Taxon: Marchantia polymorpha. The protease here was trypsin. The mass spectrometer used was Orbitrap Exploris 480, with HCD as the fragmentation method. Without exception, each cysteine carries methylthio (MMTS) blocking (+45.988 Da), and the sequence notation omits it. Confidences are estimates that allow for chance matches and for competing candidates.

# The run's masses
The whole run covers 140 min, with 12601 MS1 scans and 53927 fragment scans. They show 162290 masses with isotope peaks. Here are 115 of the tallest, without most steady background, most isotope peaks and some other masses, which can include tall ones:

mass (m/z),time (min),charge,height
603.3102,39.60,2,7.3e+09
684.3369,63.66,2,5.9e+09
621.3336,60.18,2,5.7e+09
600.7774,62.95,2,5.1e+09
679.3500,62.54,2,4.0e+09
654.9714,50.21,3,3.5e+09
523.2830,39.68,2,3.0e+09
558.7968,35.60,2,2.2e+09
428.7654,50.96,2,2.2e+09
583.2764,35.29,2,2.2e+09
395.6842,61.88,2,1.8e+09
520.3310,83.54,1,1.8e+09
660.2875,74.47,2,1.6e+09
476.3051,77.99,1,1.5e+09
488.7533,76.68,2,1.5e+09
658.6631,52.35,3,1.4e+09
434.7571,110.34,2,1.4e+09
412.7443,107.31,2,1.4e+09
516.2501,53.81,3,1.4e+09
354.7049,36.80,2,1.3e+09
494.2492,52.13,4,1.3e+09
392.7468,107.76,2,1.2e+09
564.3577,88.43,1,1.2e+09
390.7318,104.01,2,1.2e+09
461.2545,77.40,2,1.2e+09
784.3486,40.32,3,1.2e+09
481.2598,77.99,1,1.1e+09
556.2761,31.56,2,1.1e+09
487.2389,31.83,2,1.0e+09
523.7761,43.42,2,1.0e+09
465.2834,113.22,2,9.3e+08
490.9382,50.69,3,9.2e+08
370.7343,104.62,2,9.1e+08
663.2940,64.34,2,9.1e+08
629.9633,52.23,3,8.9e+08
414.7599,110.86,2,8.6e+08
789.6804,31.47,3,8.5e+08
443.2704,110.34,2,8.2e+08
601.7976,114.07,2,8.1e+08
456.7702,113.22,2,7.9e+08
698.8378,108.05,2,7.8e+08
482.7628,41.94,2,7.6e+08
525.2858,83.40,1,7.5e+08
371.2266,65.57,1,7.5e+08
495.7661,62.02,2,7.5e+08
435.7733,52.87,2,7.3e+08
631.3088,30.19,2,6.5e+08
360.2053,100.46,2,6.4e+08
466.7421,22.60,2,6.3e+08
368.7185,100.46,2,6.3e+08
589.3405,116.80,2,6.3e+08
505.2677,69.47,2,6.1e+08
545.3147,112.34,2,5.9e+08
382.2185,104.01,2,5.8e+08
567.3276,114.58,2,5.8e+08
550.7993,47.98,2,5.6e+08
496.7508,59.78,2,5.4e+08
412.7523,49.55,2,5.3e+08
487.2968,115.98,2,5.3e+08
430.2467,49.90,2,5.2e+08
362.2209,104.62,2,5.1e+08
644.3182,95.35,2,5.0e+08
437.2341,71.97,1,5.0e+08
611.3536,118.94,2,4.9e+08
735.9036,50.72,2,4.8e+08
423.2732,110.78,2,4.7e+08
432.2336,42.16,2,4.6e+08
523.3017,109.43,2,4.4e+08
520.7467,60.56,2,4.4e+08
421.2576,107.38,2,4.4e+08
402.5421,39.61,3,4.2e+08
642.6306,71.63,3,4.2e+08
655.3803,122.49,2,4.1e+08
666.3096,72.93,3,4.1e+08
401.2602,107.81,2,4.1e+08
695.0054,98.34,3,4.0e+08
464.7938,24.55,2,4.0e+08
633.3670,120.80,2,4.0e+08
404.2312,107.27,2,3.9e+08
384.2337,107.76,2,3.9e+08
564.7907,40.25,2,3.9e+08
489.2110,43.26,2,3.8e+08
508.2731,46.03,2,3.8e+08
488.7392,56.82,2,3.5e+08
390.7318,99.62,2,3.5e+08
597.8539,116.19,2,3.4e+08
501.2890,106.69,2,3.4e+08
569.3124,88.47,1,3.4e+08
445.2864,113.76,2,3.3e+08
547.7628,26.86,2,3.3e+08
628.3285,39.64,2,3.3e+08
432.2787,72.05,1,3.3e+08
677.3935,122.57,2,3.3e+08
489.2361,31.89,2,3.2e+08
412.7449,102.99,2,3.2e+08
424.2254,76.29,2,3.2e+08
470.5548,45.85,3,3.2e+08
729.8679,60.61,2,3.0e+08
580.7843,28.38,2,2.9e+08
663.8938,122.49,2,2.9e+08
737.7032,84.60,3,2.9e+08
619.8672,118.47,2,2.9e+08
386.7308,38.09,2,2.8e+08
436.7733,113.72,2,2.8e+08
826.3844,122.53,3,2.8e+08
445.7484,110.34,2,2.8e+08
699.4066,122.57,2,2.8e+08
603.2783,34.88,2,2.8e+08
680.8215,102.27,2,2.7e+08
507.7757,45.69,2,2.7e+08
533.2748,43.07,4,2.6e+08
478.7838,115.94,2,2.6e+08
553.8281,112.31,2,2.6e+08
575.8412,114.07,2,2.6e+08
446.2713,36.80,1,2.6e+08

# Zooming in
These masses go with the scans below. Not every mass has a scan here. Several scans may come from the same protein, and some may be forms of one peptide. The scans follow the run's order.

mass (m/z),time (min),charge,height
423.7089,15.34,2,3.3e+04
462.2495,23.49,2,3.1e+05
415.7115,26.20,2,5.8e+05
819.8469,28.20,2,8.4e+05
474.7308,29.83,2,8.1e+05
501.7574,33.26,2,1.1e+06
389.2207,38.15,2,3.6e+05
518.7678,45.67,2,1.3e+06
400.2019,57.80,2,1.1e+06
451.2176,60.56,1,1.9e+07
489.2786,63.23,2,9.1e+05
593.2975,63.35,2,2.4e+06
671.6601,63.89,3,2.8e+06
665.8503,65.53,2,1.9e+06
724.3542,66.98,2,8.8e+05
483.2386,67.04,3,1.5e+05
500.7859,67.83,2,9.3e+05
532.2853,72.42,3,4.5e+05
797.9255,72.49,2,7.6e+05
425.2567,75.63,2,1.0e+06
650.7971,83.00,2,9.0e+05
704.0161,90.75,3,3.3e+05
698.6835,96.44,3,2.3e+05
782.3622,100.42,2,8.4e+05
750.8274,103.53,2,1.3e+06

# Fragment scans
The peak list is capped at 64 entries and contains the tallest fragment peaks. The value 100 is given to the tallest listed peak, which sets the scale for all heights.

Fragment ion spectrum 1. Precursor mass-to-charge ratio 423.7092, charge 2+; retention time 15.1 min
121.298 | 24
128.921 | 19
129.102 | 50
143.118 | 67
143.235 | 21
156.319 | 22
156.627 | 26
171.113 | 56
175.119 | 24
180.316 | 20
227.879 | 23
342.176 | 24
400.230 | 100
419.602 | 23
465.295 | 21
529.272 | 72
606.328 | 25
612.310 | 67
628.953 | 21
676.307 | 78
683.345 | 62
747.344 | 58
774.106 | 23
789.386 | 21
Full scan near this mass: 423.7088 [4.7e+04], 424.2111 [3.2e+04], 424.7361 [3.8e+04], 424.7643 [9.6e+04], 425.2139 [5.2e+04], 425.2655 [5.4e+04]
Peak identities: a2 = 143.118; b2 = 171.113; y1 = 175.119; y3 = 400.230; y4 = 529.272; y5-CH4SO = 612.310; y5 = 676.307; y6-CH4SO = 683.345; y6 = 747.344
Potential peptides:
1. VAM[Oxidation]EPQR (99%)
From: AAA+ ATPase domain-containing protein (AXG93_146s1020, A0A176W7G6)

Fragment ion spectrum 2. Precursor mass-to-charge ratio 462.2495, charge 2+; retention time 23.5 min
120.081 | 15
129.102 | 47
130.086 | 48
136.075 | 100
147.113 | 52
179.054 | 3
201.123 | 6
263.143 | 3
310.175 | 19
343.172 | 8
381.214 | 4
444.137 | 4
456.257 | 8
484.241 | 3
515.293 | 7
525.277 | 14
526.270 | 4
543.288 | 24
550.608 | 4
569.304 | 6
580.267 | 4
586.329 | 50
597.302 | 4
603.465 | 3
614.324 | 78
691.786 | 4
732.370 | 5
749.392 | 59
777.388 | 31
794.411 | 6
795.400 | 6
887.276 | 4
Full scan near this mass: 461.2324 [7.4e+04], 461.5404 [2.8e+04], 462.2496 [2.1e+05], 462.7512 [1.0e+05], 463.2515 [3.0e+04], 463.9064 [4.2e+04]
Peak identities: y1-H2O = 129.102; y1-NH3 = 130.086; immonium Y = 136.075; y1 = 147.113; LS internal = 201.123; b5-H2O 2+ = 263.143; y2 = 310.175; b3 = 343.172; y3 = 381.214; b4 = 456.257; a5 = 515.293; b5-H2O = 525.277; b5 = 543.288; a6 = 586.329; b6-NH3 = 597.302; b6 = 614.324; a7 = 749.392; b7 = 777.388
Potential peptides:
1. RGELSAYK (85%)
From: AAA+ ATPase domain-containing protein (AXG93_146s1020, A0A176W7G6)

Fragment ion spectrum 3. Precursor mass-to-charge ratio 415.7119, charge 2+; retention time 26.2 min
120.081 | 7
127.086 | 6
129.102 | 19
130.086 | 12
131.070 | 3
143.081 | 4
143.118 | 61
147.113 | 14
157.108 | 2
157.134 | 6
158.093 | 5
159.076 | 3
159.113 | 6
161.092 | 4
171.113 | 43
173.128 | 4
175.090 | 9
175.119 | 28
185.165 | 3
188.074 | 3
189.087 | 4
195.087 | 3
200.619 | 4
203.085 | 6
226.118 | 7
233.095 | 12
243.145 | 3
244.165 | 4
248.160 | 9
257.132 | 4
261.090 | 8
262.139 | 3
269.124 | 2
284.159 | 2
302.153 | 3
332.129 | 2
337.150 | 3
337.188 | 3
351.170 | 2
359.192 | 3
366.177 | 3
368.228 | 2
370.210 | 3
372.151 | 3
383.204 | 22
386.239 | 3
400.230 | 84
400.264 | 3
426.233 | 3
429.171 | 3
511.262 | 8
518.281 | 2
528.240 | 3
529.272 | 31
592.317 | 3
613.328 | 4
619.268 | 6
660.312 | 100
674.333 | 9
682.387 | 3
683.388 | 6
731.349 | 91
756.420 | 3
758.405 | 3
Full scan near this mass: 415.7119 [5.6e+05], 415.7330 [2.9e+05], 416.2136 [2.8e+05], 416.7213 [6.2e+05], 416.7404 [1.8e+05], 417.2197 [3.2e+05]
Compared with scan 1, the neutral mass is about 15.99 Da lighter. Shared peaks include scan 1's b2, y1, y3 and y4. Shifted by that mass: scan 1's y5 to 660.312, y6 to 731.349.
Peak identities: a2 = 143.118; y1-H2O = 157.108; y1-NH3 = 158.093; b2 = 171.113; AM-CO internal = 175.090; y1 = 175.119; AM internal = 203.085; PQ internal = 226.118; ME-CO internal = 233.095; ME internal = 261.090; b3 = 302.153; AME internal = 332.129; y6 2+ = 366.177; y3-NH3 = 383.204; y3 = 400.230; y4-H2O = 511.262; y4 = 529.272; y5 = 660.312; y6 = 731.349
Potential peptides:
1. VAMEPQR (99%)
From: AAA+ ATPase domain-containing protein (AXG93_146s1020, A0A176W7G6)

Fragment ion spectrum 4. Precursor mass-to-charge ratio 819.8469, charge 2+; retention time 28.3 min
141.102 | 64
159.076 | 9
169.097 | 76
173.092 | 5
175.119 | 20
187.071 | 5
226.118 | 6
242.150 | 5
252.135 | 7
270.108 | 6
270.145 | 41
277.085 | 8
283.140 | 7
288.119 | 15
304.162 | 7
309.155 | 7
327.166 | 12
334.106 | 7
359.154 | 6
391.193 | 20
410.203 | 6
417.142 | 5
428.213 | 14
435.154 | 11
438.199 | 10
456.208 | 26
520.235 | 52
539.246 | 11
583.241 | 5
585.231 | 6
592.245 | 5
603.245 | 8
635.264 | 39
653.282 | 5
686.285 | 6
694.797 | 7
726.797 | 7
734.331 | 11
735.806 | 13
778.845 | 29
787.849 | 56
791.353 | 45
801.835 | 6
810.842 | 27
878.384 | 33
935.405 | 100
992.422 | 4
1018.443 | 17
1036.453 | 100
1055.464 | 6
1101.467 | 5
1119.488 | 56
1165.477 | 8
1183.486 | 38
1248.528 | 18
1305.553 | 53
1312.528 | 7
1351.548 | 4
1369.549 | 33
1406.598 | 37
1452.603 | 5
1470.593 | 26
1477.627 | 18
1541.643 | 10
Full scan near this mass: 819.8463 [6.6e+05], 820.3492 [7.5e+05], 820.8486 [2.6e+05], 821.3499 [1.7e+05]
Peak identities: a2 = 141.102; TG internal = 159.076; b2 = 169.097; AT internal = 173.092; y1 = 175.119; GE internal = 187.071; a3 = 242.150; b3-H2O = 252.135; TGE-H2O internal = 270.108; b3 = 270.145; EM[Oxidation] internal = 277.085; TGE internal = 288.119; y2 = 304.162; b4-H2O = 309.155; b4 = 327.166; GEM[Oxidation] internal = 334.106; ATGE internal = 359.154; y3 = 391.193; a5 = 428.213; TGEM[Oxidation] internal = 435.154; b5-H2O = 438.199; b5 = 456.208; y4 = 520.235; b6-CH4SO = 539.246; y11-H2O 2+ = 583.241; b6-H2O = 585.231; y11 2+ = 592.245; b6 = 603.245; y5 = 635.264; b7-H2O = 686.285; y14-H2O 2+ = 726.797; y6 = 734.331; y14 2+ = 735.806; p-CH4SO 2+ = 787.849; y7 = 791.353; p-H2O 2+ = 810.842; y8 = 878.384; y9 = 935.405; y10-H2O = 1018.443; y10 = 1036.453; b12-CH4SO = 1055.464; y11-CH4SO = 1119.488; y11-H2O = 1165.477; y11 = 1183.486; y12-CH4SO = 1248.528; y13-CH4SO = 1305.553; y12 = 1312.528; y13-H2O = 1351.548; y13 = 1369.549; y14-CH4SO = 1406.598; y14 = 1470.593; y15 = 1541.643
Potential peptides:
1. PATGEM[Oxidation]TGSGVDESER (99%)
From: Uncharacterized protein (Mp_3g11830, A0AAF6AZU5)

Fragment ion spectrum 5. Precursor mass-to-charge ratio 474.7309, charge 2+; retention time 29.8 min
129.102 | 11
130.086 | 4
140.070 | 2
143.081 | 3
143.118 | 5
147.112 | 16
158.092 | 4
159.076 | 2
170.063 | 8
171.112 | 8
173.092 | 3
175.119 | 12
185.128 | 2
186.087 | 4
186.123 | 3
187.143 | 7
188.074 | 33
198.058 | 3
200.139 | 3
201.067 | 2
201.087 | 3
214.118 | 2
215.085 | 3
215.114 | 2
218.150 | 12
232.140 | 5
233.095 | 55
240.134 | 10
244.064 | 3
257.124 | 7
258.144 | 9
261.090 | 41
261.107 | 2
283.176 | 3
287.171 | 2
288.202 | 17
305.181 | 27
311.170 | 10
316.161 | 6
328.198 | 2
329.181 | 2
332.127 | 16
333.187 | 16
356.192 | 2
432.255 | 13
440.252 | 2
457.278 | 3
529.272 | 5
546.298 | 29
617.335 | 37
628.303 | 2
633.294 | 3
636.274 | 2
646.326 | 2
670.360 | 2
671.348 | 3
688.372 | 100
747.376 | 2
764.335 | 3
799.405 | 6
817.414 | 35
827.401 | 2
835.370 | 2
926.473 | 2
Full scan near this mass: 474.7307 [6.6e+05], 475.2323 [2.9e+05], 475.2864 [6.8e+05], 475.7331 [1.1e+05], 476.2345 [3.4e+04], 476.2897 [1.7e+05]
Peak identities: AA internal = 143.081; y1-NH3 = 158.092; TG internal = 159.076; EA-CO internal = 173.092; y1 = 175.119; AN internal = 186.087; NV-CO internal = 186.123; EA internal = 201.087; NV internal = 214.118; y2-NH3 = 215.114; y2 = 232.140; a2 = 233.095; VTG-H2O internal = 240.134; AAN internal = 257.124; VTG internal = 258.144; b2 = 261.090; y3-NH3 = 316.161; b3 = 332.127; y3 = 333.187; AANV internal = 356.192; y4 = 432.255; y5-NH3 = 529.272; y5 = 546.298; y6 = 617.335; y7-H2O = 670.360; y7-NH3 = 671.348; y7 = 688.372; y8-H2O = 799.405; y8 = 817.414
Potential peptides:
1. MEAANVTGR (99%)
From: Uncharacterized protein (Mp_3g11830, A0AAF6AZU5)

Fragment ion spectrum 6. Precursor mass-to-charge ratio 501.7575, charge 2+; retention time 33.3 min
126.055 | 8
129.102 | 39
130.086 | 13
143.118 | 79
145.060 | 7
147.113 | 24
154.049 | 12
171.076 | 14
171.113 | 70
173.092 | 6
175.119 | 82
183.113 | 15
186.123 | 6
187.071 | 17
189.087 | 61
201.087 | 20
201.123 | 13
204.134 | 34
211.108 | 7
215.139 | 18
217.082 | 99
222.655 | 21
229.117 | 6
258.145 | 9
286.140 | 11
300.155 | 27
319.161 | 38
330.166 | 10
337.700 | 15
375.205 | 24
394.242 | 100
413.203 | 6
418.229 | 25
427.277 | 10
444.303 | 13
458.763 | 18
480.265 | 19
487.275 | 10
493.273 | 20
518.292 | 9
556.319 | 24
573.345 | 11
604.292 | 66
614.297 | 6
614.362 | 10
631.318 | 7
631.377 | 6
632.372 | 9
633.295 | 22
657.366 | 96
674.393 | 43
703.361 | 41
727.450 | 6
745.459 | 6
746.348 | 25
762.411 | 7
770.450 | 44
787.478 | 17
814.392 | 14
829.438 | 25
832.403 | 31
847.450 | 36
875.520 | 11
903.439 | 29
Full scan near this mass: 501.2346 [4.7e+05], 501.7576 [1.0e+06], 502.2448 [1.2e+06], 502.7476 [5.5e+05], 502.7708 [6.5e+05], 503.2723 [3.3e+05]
Peak identities: y1-H2O = 129.102; y1-NH3 = 130.086; a2 = 143.118; y1 = 147.113; b2 = 171.113; y2-H2O = 186.123; y2 = 204.134; EVG internal = 286.140; b3 = 300.155; y3 = 319.161; y4 = 418.229; y6 = 604.292; y7 = 703.361; y8-H2O = 814.392; y8 = 832.403; y9 = 903.439
Potential peptides:
1. VAEVGEVDGK (99%)
From: Uncharacterized protein (Mp_3g11830, A0AAF6AZU5)

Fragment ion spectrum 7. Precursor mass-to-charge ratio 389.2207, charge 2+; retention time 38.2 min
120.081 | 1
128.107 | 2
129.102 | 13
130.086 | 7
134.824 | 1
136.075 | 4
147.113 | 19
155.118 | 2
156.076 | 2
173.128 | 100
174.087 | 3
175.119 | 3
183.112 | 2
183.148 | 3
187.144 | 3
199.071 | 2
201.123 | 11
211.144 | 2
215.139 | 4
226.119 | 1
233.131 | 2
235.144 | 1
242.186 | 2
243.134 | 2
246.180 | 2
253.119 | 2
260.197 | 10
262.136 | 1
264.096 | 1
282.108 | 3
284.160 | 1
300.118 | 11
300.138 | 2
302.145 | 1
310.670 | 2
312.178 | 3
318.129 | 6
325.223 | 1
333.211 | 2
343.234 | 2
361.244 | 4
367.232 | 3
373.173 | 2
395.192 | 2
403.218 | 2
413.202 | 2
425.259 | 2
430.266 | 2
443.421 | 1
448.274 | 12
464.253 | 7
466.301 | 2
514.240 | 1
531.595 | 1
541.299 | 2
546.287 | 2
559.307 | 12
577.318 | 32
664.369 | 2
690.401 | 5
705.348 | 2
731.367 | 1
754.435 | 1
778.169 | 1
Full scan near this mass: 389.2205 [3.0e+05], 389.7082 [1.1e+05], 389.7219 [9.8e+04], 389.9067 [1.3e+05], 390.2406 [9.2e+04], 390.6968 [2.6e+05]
Peak identities: y1-H2O = 129.102; y1-NH3 = 130.086; y1 = 147.113; a2 = 173.128; b2-H2O = 183.112; TL-CO internal = 187.144; b2 = 201.123; TL internal = 215.139; y2-H2O = 242.186; LE internal = 243.134; y2 = 260.197; EST-H2O internal = 300.118; EST internal = 318.129; y3-H2O = 343.234; y3 = 361.244; y4-H2O = 430.266; y4 = 448.274; y5-H2O = 559.307; y5 = 577.318; y6 = 690.401
Potential peptides:
1. SLESTLK (99%)
From: Uncharacterized protein (Mp_3g11830, A0AAF6AZU5)

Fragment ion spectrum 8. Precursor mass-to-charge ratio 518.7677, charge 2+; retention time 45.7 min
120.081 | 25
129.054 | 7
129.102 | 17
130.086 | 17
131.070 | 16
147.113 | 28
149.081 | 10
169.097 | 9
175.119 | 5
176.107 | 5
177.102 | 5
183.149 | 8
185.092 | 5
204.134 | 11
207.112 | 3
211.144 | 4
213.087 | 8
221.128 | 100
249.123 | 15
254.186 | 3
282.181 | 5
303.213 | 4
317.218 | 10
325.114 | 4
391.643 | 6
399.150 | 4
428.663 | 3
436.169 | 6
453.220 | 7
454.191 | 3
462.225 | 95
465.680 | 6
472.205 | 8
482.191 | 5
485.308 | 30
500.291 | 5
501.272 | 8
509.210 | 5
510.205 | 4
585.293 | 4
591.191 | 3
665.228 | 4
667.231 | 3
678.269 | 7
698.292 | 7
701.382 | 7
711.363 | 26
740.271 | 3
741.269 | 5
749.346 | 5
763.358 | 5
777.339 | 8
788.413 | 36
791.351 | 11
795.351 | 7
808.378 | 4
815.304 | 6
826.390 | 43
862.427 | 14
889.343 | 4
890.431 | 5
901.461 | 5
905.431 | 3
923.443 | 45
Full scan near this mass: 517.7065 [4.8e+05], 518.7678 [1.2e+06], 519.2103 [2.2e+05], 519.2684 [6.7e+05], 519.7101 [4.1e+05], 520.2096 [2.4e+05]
Peak identities: immonium F = 120.081; y1-H2O = 129.102; y1-NH3 = 130.086; y1 = 147.113; y2 = 204.134; a2 = 221.128; b2 = 249.123; PAI internal = 282.181; y3 = 317.218; y5 = 485.308; y7 = 701.382; y8 = 788.413; a9 = 862.427; b9 = 890.431
Potential peptides:
1. TFSSEPAIGK (99%)
From: L-threonate dehydrogenase (AXG93_4888s1040, A0A176VKK1)

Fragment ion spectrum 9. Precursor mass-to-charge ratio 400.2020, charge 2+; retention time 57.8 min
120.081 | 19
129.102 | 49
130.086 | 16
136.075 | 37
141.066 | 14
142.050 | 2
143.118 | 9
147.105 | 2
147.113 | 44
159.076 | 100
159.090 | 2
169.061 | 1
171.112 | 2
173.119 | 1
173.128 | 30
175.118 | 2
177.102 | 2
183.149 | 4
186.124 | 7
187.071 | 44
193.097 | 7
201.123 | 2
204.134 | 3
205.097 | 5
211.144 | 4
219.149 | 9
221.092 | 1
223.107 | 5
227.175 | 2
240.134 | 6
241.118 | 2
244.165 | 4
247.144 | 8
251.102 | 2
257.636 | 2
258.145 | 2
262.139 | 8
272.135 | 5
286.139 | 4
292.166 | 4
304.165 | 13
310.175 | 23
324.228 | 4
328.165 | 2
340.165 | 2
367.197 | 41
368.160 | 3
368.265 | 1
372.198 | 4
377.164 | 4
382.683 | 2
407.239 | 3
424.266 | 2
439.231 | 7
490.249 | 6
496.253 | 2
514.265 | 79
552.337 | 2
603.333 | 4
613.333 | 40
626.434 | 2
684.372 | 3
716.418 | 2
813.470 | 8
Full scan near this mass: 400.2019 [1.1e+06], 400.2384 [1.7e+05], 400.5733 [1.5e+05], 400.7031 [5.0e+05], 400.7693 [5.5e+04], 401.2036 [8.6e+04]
Peak identities: immonium F = 120.081; y1-H2O = 129.102; y1-NH3 = 130.086; immonium Y = 136.075; AV-CO internal = 143.118; y1 = 147.113; a2 = 159.076; b2-H2O = 169.061; AV internal = 171.112; FG-CO internal = 177.102; b2 = 187.071; GY-CO internal = 193.097; FG internal = 205.097; VF-CO internal = 219.149; GY internal = 221.092; VF internal = 247.144; y4 2+ = 257.636; a3 = 258.145; b3 = 286.139; y2-H2O = 292.166; VFG internal = 304.165; y2 = 310.175; y3 = 367.197; FGY internal = 368.160; y4-H2O = 496.253; y4 = 514.265; y5 = 613.333; y6 = 684.372
Potential peptides:
1. DAVFGYK (99%)
From: L-threonate dehydrogenase (AXG93_4888s1040, A0A176VKK1)

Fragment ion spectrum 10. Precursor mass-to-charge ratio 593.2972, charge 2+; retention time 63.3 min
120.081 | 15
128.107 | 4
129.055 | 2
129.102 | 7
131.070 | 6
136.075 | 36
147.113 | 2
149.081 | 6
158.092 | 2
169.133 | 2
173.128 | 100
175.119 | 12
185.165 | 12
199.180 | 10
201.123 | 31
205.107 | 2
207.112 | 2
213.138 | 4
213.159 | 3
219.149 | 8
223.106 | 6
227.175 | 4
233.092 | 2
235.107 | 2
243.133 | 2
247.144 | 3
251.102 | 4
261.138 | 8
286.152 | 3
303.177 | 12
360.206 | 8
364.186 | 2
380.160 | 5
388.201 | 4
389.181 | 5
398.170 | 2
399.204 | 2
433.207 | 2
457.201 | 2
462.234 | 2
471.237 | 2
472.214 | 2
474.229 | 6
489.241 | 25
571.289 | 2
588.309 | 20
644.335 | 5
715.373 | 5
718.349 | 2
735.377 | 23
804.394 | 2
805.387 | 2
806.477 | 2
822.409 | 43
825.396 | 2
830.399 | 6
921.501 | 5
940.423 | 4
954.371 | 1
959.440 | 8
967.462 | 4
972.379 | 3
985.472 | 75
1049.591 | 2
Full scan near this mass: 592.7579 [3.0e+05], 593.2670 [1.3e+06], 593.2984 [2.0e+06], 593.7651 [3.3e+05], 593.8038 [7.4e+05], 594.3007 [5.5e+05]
Peak identities: immonium F = 120.081; immonium Y = 136.075; y1-NH3 = 158.092; a2 = 173.128; y1 = 175.119; b2 = 201.123; SF-CO internal = 207.112; FV-CO internal = 219.149; YS-CO internal = 223.106; YS-H2O internal = 233.092; SF internal = 235.107; FV internal = 247.144; YS internal = 251.102; y2-NH3 = 286.152; y2 = 303.177; b3 = 364.186; YSF-H2O internal = 380.160; YSF internal = 398.170; b4-H2O = 433.207; y4-NH3 = 472.214; y4 = 489.241; y5 = 588.309; y6-NH3 = 718.349; y6 = 735.377; y7-H2O = 804.394; y7-NH3 = 805.387; y7 = 822.409; y8-H2O = 967.462; y8 = 985.472
Potential peptides:
1. TVYSFVGEQR (99%)
From: Uncharacterized protein (Mp_3g11830, A0AAF6AZU5)

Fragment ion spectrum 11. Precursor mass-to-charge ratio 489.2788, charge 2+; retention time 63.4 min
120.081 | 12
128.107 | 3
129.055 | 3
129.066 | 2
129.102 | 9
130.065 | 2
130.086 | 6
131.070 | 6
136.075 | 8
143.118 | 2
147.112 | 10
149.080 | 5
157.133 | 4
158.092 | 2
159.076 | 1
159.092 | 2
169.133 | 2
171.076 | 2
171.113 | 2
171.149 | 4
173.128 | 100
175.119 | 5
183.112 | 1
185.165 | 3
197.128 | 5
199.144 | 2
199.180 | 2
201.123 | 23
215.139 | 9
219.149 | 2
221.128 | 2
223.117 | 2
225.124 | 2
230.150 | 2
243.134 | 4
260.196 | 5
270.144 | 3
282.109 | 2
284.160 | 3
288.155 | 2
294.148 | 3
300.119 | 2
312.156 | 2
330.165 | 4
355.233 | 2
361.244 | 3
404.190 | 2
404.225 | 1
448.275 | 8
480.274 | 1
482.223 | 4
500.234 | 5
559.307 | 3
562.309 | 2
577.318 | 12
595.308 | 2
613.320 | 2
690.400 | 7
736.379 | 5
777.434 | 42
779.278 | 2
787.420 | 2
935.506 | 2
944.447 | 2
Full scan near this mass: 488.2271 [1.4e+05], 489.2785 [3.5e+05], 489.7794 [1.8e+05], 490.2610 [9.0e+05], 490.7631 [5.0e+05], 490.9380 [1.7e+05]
Against scan 7, this peptide measures about 200.12 Da heavier. The peaks in common include scan 7's b2, y1, y2, y3, y4, y5 and y6.
Peak identities: y1-H2O = 129.102; y1-NH3 = 130.086; y1 = 147.112; a2 = 173.128; b2-H2O = 183.112; TL-H2O internal = 197.128; b2 = 201.123; TL internal = 215.139; LE-H2O internal = 225.124; LE internal = 243.134; y2 = 260.196; b3-H2O = 270.144; b3 = 288.155; SLE-H2O internal = 312.156; SLE internal = 330.165; y3 = 361.244; y4 = 448.275; p-H2O 2+ = 480.274; y5-H2O = 559.307; y5 = 577.318; y6 = 690.400; y7 = 777.434
Potential peptides:
1. SLSLESTLK (99%)
From: Uncharacterized protein (Mp_3g11830, A0AAF6AZU5)

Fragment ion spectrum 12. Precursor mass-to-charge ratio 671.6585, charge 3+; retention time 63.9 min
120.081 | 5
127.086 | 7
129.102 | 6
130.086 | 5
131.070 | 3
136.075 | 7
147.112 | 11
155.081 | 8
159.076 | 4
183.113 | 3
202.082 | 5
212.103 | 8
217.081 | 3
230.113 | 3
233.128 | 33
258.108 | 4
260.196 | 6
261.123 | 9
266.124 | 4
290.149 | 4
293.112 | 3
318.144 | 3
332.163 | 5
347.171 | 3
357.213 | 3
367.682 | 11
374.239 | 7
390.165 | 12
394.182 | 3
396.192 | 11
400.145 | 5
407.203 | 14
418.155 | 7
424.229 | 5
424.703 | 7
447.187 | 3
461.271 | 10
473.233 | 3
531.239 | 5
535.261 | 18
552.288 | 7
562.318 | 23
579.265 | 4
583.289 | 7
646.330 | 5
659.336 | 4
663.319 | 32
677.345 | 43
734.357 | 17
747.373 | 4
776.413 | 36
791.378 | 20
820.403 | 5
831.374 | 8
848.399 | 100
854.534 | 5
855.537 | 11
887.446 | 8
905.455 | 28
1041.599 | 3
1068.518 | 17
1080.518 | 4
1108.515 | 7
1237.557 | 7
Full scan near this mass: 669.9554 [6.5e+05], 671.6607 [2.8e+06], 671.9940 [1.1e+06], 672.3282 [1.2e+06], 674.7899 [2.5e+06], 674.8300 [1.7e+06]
Peak identities: GP-CO internal = 127.086; y1-H2O = 129.102; y1-NH3 = 130.086; immonium Y = 136.075; y1 = 147.112; GP internal = 155.081; SN internal = 202.082; GGP internal = 212.103; DT internal = 217.081; PY-CO internal = 233.128; y2 = 260.196; PY internal = 261.123; HQ internal = 266.124; YE internal = 293.112; GPY internal = 318.144; b6 2+ = 332.163; y3-NH3 = 357.213; b7 2+ = 367.682; y3 = 374.239; PYE internal = 390.165; HQQ internal = 394.182; b8 2+ = 396.192; b4 = 407.203; DTSN internal = 418.155; b9 2+ = 424.703; GPYE internal = 447.187; y4 = 461.271; b10 2+ = 473.233; b5 = 535.261; y5 = 562.318; y10 2+ = 583.289; y6-H2O = 659.336; b6 = 663.319; y6 = 677.345; b7 = 734.357; y7 = 776.413; b8 = 791.378; a9 = 820.403; b9-NH3 = 831.374; b9 = 848.399; y8-H2O = 887.446; y8 = 905.455; y9 = 1068.518; a11 = 1080.518; b11 = 1108.515; b12 = 1237.557
Potential peptides:
1. [Acetyl]-AGVHQQAGGPYEVDTSNIK (99%)
From: Uncharacterized protein (Mp_4g04440, A0AAF6B6B3)

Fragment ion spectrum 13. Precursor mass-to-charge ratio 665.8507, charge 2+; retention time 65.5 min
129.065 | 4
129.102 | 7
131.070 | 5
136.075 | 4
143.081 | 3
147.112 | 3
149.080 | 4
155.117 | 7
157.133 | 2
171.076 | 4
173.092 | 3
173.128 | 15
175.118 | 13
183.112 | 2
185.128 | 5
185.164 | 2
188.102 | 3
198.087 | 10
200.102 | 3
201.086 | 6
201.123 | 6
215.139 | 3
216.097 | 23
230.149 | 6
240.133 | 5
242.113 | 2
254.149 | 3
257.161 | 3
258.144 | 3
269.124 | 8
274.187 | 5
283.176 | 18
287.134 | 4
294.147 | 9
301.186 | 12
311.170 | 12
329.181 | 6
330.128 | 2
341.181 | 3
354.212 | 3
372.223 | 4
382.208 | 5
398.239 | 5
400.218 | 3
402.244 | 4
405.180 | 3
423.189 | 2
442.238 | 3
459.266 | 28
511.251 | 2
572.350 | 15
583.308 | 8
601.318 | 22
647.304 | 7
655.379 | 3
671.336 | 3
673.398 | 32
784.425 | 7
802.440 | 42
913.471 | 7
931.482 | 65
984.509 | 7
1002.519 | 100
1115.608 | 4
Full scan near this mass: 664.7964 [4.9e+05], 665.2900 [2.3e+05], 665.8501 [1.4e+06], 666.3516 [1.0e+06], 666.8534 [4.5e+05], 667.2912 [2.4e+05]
Peak identities: b2 = 129.065; IA-CO internal = 157.133; AE-CO internal = 173.092; SI-CO internal = 173.128; y1 = 175.118; SI-H2O internal = 183.112; IA internal = 185.128; a3 = 188.102; b3-H2O = 198.087; AE internal = 201.086; SI internal = 201.123; TI internal = 215.139; b3 = 216.097; GSI-H2O internal = 240.133; y2-NH3 = 257.161; GSI internal = 258.144; y2 = 274.187; a4 = 301.186; b4-H2O = 311.170; b4 = 329.181; AEE internal = 330.128; a5 = 372.223; b5-H2O = 382.208; IGQV internal = 398.239; b5 = 400.218; y3 = 402.244; y4-NH3 = 442.238; y4 = 459.266; b6-H2O = 511.251; y5 = 572.350; y6 = 673.398; y7-H2O = 784.425; y7 = 802.440; y8-H2O = 913.471; y8 = 931.482; y9-H2O = 984.509; y9 = 1002.519; y10 = 1115.608
Potential peptides:
1. AGSIAEETIGQVR (99%)
From: Uncharacterized protein (Mp_3g11830, A0AAF6AZU5)

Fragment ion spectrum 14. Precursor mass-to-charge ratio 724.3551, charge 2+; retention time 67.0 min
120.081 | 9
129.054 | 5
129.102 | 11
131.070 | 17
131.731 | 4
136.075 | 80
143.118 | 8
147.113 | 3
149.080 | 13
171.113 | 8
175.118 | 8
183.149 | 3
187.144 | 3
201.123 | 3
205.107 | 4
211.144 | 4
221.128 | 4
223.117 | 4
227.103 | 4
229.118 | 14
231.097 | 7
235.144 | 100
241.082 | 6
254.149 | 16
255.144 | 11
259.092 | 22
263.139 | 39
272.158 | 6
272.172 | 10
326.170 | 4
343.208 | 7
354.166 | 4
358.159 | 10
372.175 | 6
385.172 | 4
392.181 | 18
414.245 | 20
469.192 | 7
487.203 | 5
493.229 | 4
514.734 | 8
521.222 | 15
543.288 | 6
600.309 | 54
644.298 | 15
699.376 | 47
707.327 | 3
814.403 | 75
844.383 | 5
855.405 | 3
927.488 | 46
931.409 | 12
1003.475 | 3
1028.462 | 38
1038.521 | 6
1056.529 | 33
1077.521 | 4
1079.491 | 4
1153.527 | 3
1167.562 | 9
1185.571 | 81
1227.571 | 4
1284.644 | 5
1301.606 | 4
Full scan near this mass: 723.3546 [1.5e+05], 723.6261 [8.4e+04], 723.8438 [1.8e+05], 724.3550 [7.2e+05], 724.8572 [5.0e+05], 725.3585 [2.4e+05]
Peak identities: immonium Y = 136.075; y1 = 175.118; VE-CO internal = 201.123; VE internal = 229.118; EE-CO internal = 231.097; a2 = 235.144; EE-H2O internal = 241.082; y2-NH3 = 255.144; EE internal = 259.092; b2 = 263.139; y2 = 272.172; y3 = 343.208; EEI-H2O internal = 354.166; VEE internal = 358.159; EEI internal = 372.175; b3 = 392.181; y4 = 414.245; EEID internal = 487.203; a4 = 493.229; b4 = 521.222; y5 = 543.288; y6 = 600.309; y7 = 699.376; y8 = 814.403; y9 = 927.488; y10-H2O = 1038.521; y10 = 1056.529; y11-H2O = 1167.562; y11 = 1185.571; y12 = 1284.644
Potential peptides:
1. YVEEIDVGEAAPR (99%)
From: methionine--tRNA ligase (Mp_6g20530, A0AAF6BU74)

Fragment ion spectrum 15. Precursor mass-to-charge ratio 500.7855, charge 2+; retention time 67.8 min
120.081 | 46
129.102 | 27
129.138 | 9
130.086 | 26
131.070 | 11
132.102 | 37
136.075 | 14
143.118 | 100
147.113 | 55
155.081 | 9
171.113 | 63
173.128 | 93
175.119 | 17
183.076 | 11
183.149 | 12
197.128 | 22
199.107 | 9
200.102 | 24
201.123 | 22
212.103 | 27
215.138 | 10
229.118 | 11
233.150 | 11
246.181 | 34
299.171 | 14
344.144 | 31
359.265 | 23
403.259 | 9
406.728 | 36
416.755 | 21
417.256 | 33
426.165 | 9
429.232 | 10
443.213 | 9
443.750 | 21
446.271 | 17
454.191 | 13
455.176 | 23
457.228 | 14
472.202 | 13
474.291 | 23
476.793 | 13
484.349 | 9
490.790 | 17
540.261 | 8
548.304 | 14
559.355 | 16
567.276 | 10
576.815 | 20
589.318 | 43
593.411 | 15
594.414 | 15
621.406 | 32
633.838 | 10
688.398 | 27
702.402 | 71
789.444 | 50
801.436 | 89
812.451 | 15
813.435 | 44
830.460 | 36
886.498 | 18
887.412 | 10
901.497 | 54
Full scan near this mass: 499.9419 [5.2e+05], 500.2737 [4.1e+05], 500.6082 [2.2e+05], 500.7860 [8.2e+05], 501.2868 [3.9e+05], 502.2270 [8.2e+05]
Peak identities: y1-H2O = 129.102; y1-NH3 = 130.086; a2 = 143.118; y1 = 147.113; b2 = 171.113; y2 = 246.181; b3 = 299.171; LDD internal = 344.144; y3 = 359.265; y7-H2O 2+ = 406.728; DDLV internal = 443.213; LDDL internal = 457.228; QLDD internal = 472.202; y4 = 474.291; y5 = 589.318; y6 = 702.402; y7-H2O = 812.451; y7-NH3 = 813.435; y7 = 830.460; y8 = 901.497
Potential peptides:
1. VAQLDDLVK (99%)
From: AAA+ ATPase domain-containing protein (AXG93_146s1020, A0A176W7G6)

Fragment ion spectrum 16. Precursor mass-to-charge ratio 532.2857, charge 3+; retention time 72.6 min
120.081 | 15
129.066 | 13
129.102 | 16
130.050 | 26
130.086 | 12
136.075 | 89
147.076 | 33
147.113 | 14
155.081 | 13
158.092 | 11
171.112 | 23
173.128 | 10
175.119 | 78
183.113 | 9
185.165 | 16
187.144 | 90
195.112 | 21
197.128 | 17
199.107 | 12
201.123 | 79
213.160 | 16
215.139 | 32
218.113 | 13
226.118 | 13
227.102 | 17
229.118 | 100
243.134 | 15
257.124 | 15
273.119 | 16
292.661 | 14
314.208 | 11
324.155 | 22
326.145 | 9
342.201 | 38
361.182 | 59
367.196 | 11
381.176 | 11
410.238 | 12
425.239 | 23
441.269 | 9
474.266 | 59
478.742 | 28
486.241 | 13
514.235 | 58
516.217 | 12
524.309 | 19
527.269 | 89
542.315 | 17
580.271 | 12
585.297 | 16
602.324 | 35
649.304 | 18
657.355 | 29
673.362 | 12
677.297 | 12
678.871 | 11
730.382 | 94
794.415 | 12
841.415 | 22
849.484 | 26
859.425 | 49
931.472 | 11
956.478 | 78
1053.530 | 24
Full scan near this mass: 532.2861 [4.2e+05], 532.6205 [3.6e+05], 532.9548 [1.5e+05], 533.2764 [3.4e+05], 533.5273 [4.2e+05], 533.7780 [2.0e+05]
Peak identities: GA internal = 129.066; y1-NH3 = 158.092; IG internal = 171.112; y1 = 175.119; LV-CO internal = 185.165; PP internal = 195.112; TP internal = 199.107; a2 = 201.123; LV internal = 213.160; EL-CO internal = 215.139; PE internal = 227.102; b2 = 229.118; EL internal = 243.134; GAQ internal = 257.124; y5-H2O 2+ = 292.661; a3 = 314.208; PPE internal = 324.155; b3 = 342.201; y3 = 361.182; PPEG internal = 381.176; b4 = 441.269; y4 = 474.266; y9 2+ = 478.742; b5-H2O = 524.309; y10 2+ = 527.269; b5 = 542.315; PPEGAQ internal = 580.271; y5-NH3 = 585.297; y5 = 602.324; y6 = 673.362; y7 = 730.382; y8-H2O = 841.415; y8 = 859.425; y9 = 956.478; y10 = 1053.530
Potential peptides:
1. VELVTPPEGAQIGER (99%)
From: methionine--tRNA ligase (Mp_6g20530, A0AAF6BU74)
Likely also present: RDQNYPGAIAIHHPNVAEK, charge 4, m/z 533.27; its peaks: y1 = 147.113; b4 = 514.235; y6 = 657.355; b5 = 677.297; y7 = 794.415; y8 = 931.472

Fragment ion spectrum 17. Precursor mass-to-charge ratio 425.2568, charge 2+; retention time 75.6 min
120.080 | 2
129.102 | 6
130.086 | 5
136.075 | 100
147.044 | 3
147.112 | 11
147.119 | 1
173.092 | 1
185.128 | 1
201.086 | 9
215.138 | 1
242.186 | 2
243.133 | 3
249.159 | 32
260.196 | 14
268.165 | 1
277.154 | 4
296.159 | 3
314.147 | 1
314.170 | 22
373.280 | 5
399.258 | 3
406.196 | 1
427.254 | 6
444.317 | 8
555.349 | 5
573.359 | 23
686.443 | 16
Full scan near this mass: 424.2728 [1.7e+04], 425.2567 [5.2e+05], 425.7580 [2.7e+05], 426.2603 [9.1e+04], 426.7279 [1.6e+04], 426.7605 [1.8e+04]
Peak identities: y1-H2O = 129.102; y1-NH3 = 130.086; immonium Y = 136.075; y1 = 147.112; EA-CO internal = 173.092; AL internal = 185.128; EA internal = 201.086; LE-CO internal = 215.138; y2-H2O = 242.186; LE internal = 243.133; a2 = 249.159; y2 = 260.196; b2 = 277.154; LEA-H2O internal = 296.159; LEA internal = 314.170; y3 = 373.280; b3 = 406.196; LEAL internal = 427.254; y4 = 444.317; y5-H2O = 555.349; y5 = 573.359; y6 = 686.443
Potential peptides:
1. YLEALLK (95%)
From: Uncharacterized protein (Mp_3g11830, A0AAF6AZU5)

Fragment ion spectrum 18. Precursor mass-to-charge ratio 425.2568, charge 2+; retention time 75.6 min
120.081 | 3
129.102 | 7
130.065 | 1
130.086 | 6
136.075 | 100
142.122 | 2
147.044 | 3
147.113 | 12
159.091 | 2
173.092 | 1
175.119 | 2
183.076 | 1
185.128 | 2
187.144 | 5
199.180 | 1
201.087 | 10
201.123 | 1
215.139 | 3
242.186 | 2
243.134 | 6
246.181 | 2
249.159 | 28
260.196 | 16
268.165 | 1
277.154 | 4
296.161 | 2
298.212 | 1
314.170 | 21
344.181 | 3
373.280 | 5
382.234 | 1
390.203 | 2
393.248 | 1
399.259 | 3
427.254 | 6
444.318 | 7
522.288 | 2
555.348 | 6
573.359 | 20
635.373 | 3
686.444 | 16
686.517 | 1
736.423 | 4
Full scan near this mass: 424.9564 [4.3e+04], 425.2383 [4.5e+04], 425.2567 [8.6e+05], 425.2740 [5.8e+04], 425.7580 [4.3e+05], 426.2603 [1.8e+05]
The same precursor as scan 17 and at about the same time. Shared peaks include scan 17's b2, y1, y2, y3, y4, y5 and y6.
Peak identities: y1-H2O = 129.102; y1-NH3 = 130.086; immonium Y = 136.075; y1 = 147.113; EA-CO internal = 173.092; EA-H2O internal = 183.076; AL internal = 185.128; EA internal = 201.087; LE-CO internal = 215.139; y2-H2O = 242.186; LE internal = 243.134; a2 = 249.159; y2 = 260.196; b2 = 277.154; LEA-H2O internal = 296.161; ALL internal = 298.212; LEA internal = 314.170; y3 = 373.280; LEAL internal = 427.254; y4 = 444.318; y5-H2O = 555.348; y5 = 573.359; y6 = 686.444
Potential peptides:
1. YLEALLK (95%)
From: Uncharacterized protein (Mp_3g11830, A0AAF6AZU5)

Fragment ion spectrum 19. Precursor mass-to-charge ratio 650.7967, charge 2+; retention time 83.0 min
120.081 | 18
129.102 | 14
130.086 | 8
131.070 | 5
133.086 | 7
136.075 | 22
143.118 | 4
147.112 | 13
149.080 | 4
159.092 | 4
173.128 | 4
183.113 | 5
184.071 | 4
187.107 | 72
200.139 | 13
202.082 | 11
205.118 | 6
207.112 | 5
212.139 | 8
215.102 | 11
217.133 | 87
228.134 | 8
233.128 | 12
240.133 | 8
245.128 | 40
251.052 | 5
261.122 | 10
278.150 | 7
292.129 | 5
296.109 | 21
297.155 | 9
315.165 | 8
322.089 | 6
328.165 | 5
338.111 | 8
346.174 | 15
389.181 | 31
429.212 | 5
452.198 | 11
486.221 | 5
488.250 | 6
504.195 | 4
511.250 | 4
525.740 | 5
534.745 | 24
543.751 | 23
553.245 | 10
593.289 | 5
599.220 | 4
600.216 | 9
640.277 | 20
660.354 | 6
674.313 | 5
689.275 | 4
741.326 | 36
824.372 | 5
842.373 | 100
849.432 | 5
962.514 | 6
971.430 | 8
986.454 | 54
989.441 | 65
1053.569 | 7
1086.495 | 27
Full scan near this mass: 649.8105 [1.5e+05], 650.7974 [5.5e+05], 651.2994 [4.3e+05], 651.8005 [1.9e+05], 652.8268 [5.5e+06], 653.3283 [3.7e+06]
Peak identities: immonium F = 120.081; y1-H2O = 129.102; y1-NH3 = 130.086; y1 = 147.112; a2 = 187.107; b2 = 215.102; PF-CO internal = 217.133; PF internal = 245.128; y2 = 296.109; PFT-H2O internal = 328.165; PFT internal = 346.174; y4 = 452.198; y9-H2O 2+ = 486.221; y10-H2O 2+ = 534.745; y10 2+ = 543.751; y5 = 553.245; y11 2+ = 593.289; y6 = 640.277; y7 = 741.326; y8 = 842.373; y9-H2O = 971.430; y9 = 989.441; y10 = 1086.495
Potential peptides:
1. DVPFTTSTGVCK (99%)
From: methionine--tRNA ligase (Mp_6g20530, A0AAF6BU74)

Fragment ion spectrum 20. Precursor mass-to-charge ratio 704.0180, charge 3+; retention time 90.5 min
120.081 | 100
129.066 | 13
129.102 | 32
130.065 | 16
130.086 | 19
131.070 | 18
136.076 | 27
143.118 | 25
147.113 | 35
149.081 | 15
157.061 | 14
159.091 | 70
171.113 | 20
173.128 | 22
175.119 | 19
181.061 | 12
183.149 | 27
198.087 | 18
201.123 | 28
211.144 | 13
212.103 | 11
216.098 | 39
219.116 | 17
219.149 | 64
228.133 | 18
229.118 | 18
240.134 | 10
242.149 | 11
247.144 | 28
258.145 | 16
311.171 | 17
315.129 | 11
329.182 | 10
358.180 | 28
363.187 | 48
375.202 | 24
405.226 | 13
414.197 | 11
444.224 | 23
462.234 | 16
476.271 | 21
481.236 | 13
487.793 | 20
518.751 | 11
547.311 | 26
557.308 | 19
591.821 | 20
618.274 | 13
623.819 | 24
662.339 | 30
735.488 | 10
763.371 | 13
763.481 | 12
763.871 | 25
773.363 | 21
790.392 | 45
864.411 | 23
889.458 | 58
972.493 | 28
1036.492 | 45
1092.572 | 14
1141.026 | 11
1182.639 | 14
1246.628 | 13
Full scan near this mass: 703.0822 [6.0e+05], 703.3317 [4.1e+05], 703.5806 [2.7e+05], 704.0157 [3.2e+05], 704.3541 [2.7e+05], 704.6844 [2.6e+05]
Peak identities: immonium F = 120.081; y1-H2O = 129.102; y1-NH3 = 130.086; y1 = 147.113; SI-CO internal = 173.128; PL-CO internal = 183.149; QS-H2O internal = 198.087; SI internal = 201.123; PL internal = 211.144; QS internal = 216.098; a2 = 219.149; VQ internal = 228.133; b2 = 247.144; y2-H2O = 258.145; QSI-H2O internal = 311.171; QDA internal = 315.129; QSI internal = 329.182; PLM[Oxidation] internal = 358.180; y3 = 363.187; b3 = 375.202; VQDA internal = 414.197; b4-H2O = 444.224; b4 = 462.234; y4 = 476.271; y9 2+ = 518.751; y5 = 547.311; b5-H2O = 557.308; y11-CH4SO 2+ = 591.821; y11 2+ = 623.819; y7-NH3 = 773.363; y7 = 790.392; b8 = 864.411; y8 = 889.458; y9-CH4SO = 972.493; y9 = 1036.492; y11-CH4SO = 1182.639; y11 = 1246.628
Potential peptides:
1. FVQSISSDPLM[Oxidation]VQDAISEK (99%)
From: Uncharacterized protein (Mp_3g11830, A0AAF6AZU5)

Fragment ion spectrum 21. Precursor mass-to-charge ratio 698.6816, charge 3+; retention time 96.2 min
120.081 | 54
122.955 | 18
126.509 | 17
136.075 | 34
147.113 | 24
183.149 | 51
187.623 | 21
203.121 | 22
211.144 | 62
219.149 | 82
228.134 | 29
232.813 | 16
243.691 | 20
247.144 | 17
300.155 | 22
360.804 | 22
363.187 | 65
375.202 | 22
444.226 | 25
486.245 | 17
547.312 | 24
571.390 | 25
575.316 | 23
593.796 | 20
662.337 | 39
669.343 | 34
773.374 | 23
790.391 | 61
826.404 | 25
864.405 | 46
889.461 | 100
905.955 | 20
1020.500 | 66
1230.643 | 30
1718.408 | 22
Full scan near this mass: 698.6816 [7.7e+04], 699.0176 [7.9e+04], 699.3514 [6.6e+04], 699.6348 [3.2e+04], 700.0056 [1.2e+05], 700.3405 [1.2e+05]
Relative to scan 20, this peptide measures about 16.01 Da lighter. Shared peaks include scan 20's b2, b3, b8, y1, y3, y5, y7 and y8. Moved by the same mass: scan 20's y9 to 1020.500, y11 to 1230.643.
Peak identities: immonium F = 120.081; y1 = 147.113; PL-CO internal = 183.149; PL internal = 211.144; a2 = 219.149; VQ internal = 228.134; b2 = 247.144; DAI internal = 300.155; y3 = 363.187; b3 = 375.202; b4-H2O = 444.226; y5 = 547.312; b5 = 575.316; y6 = 662.337; y7-NH3 = 773.374; y7 = 790.391; b8 = 864.405; y8 = 889.461; y9 = 1020.500; y11 = 1230.643
Potential peptides:
1. FVQSISSDPLMVQDAISEK (99%)
From: Uncharacterized protein (Mp_3g11830, A0AAF6AZU5)

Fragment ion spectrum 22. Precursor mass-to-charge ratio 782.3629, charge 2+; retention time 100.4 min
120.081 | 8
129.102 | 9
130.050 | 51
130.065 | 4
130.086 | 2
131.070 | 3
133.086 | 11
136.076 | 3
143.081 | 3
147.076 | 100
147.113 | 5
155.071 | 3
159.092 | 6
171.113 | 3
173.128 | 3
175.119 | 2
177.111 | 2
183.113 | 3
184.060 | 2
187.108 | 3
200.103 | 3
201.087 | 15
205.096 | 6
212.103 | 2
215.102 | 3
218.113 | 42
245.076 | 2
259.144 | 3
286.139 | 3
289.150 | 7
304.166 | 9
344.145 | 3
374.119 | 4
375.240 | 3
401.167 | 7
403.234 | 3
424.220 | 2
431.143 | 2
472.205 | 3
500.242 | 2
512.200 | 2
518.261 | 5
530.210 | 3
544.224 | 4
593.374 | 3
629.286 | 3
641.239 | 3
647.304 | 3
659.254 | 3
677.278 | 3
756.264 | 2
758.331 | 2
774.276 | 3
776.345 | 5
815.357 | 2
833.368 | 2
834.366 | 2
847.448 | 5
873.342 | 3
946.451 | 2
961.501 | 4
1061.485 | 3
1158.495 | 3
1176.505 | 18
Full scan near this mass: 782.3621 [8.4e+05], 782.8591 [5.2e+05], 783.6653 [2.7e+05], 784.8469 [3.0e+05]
Peak identities: immonium F = 120.081; y1-NH3 = 130.050; AA internal = 143.081; y1 = 147.076; GL internal = 171.113; VD-CO internal = 187.108; y2-H2O = 200.103; y2-NH3 = 201.087; b2 = 205.096; VD internal = 215.102; y2 = 218.113; DE internal = 245.076; GLD internal = 286.139; y3 = 289.150; b3 = 304.166; VDE internal = 344.145; DEE internal = 374.119; a4 = 375.240; GLDD internal = 401.167; b4 = 403.234; DEEG internal = 431.143; b5 = 518.261; b6-H2O = 629.286; b6 = 647.304; b7-H2O = 758.331; b7 = 776.345; b8-H2O = 815.357; b8 = 833.368; b9 = 946.451; b10 = 1061.485; b11-H2O = 1158.495; b11 = 1176.505
Potential peptides:
1. FGVVDEEGLDDVAAQ (99%)
From: AAA+ ATPase domain-containing protein (AXG93_146s1020, A0A176W7G6)

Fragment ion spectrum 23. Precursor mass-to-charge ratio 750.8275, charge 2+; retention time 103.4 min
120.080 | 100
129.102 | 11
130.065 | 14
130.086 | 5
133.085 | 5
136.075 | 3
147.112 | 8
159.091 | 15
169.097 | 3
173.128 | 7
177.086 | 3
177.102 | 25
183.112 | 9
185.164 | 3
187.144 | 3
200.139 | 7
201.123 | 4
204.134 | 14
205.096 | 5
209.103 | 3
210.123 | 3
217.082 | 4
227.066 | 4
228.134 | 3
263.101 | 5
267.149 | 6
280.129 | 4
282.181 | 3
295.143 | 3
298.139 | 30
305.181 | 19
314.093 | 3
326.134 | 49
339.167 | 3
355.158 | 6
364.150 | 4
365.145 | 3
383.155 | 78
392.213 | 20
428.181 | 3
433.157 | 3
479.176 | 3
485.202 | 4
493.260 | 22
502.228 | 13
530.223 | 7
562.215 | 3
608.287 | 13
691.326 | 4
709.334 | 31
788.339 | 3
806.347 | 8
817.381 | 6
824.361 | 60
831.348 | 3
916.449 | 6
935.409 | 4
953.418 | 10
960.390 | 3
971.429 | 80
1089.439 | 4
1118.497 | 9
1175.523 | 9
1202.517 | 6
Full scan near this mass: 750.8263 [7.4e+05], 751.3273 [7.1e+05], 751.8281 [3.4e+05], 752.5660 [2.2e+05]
Peak identities: immonium F = 120.080; y1-H2O = 129.102; y1-NH3 = 130.086; y1 = 147.112; GF-CO internal = 177.102; y2 = 204.134; GF internal = 205.096; DT internal = 217.082; b2 = 227.066; FD internal = 263.101; FF-CO internal = 267.149; FF internal = 295.143; a3 = 298.139; y3 = 305.181; b3 = 326.134; a4 = 355.158; FDT internal = 364.150; b4-H2O = 365.145; b4 = 383.155; y4 = 392.213; DTDT internal = 433.157; FDTD internal = 479.176; y5 = 493.260; a5 = 502.228; b5 = 530.223; y6 = 608.287; y7-H2O = 691.326; y7 = 709.334; y8-H2O = 806.347; y8 = 824.361; y9-H2O = 953.418; y9 = 971.429; y10 = 1118.497; y11 = 1175.523
Potential peptides:
1. [Gln->pyro-Glu]-QDVGFFDTDTSTGK (99%)
From: Uncharacterized protein (Mp_3g11830, A0AAF6AZU5)

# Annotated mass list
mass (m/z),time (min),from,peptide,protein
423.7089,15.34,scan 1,VAM[Oxidation]EPQR,AAA+ ATPase domain-containing protein (A0A176W7G6)
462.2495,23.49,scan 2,RGELSAYK,AAA+ ATPase domain-containing protein (A0A176W7G6)
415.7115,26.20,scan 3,VAMEPQR,AAA+ ATPase domain-containing protein (A0A176W7G6)
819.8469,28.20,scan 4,PATGEM[Oxidation]TGSGVDESER,Uncharacterized protein (A0AAF6AZU5)
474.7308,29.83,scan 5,MEAANVTGR,Uncharacterized protein (A0AAF6AZU5)
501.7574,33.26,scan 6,VAEVGEVDGK,Uncharacterized protein (A0AAF6AZU5)
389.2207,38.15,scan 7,SLESTLK,Uncharacterized protein (A0AAF6AZU5)
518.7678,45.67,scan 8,TFSSEPAIGK,L-threonate dehydrogenase (A0A176VKK1)
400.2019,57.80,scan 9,DAVFGYK,L-threonate dehydrogenase (A0A176VKK1)
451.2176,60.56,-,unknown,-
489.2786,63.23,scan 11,SLSLESTLK,Uncharacterized protein (A0AAF6AZU5)
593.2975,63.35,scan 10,TVYSFVGEQR,Uncharacterized protein (A0AAF6AZU5)
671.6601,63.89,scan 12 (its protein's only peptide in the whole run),[Acetyl]-AGVHQQAGGPYEVDTSNIK,Uncharacterized protein (A0AAF6B6B3) (rests on one peptide)
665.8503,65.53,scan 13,AGSIAEETIGQVR,Uncharacterized protein (A0AAF6AZU5)
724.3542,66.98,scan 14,YVEEIDVGEAAPR,methionine--tRNA ligase (A0AAF6BU74)
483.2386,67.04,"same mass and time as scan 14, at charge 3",YVEEIDVGEAAPR,methionine--tRNA ligase (A0AAF6BU74)
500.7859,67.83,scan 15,VAQLDDLVK,AAA+ ATPase domain-containing protein (A0A176W7G6)
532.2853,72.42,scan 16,VELVTPPEGAQIGER,methionine--tRNA ligase (A0AAF6BU74)
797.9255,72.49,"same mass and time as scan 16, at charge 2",VELVTPPEGAQIGER,methionine--tRNA ligase (A0AAF6BU74)
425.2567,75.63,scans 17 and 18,YLEALLK,Uncharacterized protein (A0AAF6AZU5)
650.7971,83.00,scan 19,DVPFTTSTGVCK,methionine--tRNA ligase (A0AAF6BU74)
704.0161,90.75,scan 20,FVQSISSDPLM[Oxidation]VQDAISEK,Uncharacterized protein (A0AAF6AZU5)
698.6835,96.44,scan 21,FVQSISSDPLMVQDAISEK,Uncharacterized protein (A0AAF6AZU5)
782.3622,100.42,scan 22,FGVVDEEGLDDVAAQ,AAA+ ATPase domain-containing protein (A0A176W7G6)
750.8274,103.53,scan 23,[Gln->pyro-Glu]-QDVGFFDTDTSTGK,Uncharacterized protein (A0AAF6AZU5)

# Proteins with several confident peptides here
- Scans 1, 2, 3, 15 and 22: 4 peptides of AAA+ ATPase domain-containing protein (AXG93_146s1020, A0A176W7G6). These scans cover residues 401-431 and 472-479 of its 1186 residues.
- Scans 4, 5, 6, 7, 10, 11, 13, 17, 18, 20, 21 and 23: 10 peptides of Uncharacterized protein (Mp_3g11830, A0AAF6AZU5). These scans cover residues 2-26, 40-49, 168-207, 268-290 and 296-304 of its 1309 residues.
- Scans 8 and 9: 2 peptides of L-threonate dehydrogenase (AXG93_4888s1040, A0A176VKK1). These scans cover residues 668-677 and 846-852 of its 1436 residues.
- Scans 14, 16 and 19: 3 peptides of methionine--tRNA ligase (Mp_6g20530, A0AAF6BU74). These scans cover residues 687-699, 750-764 and 804-815 of its 825 residues.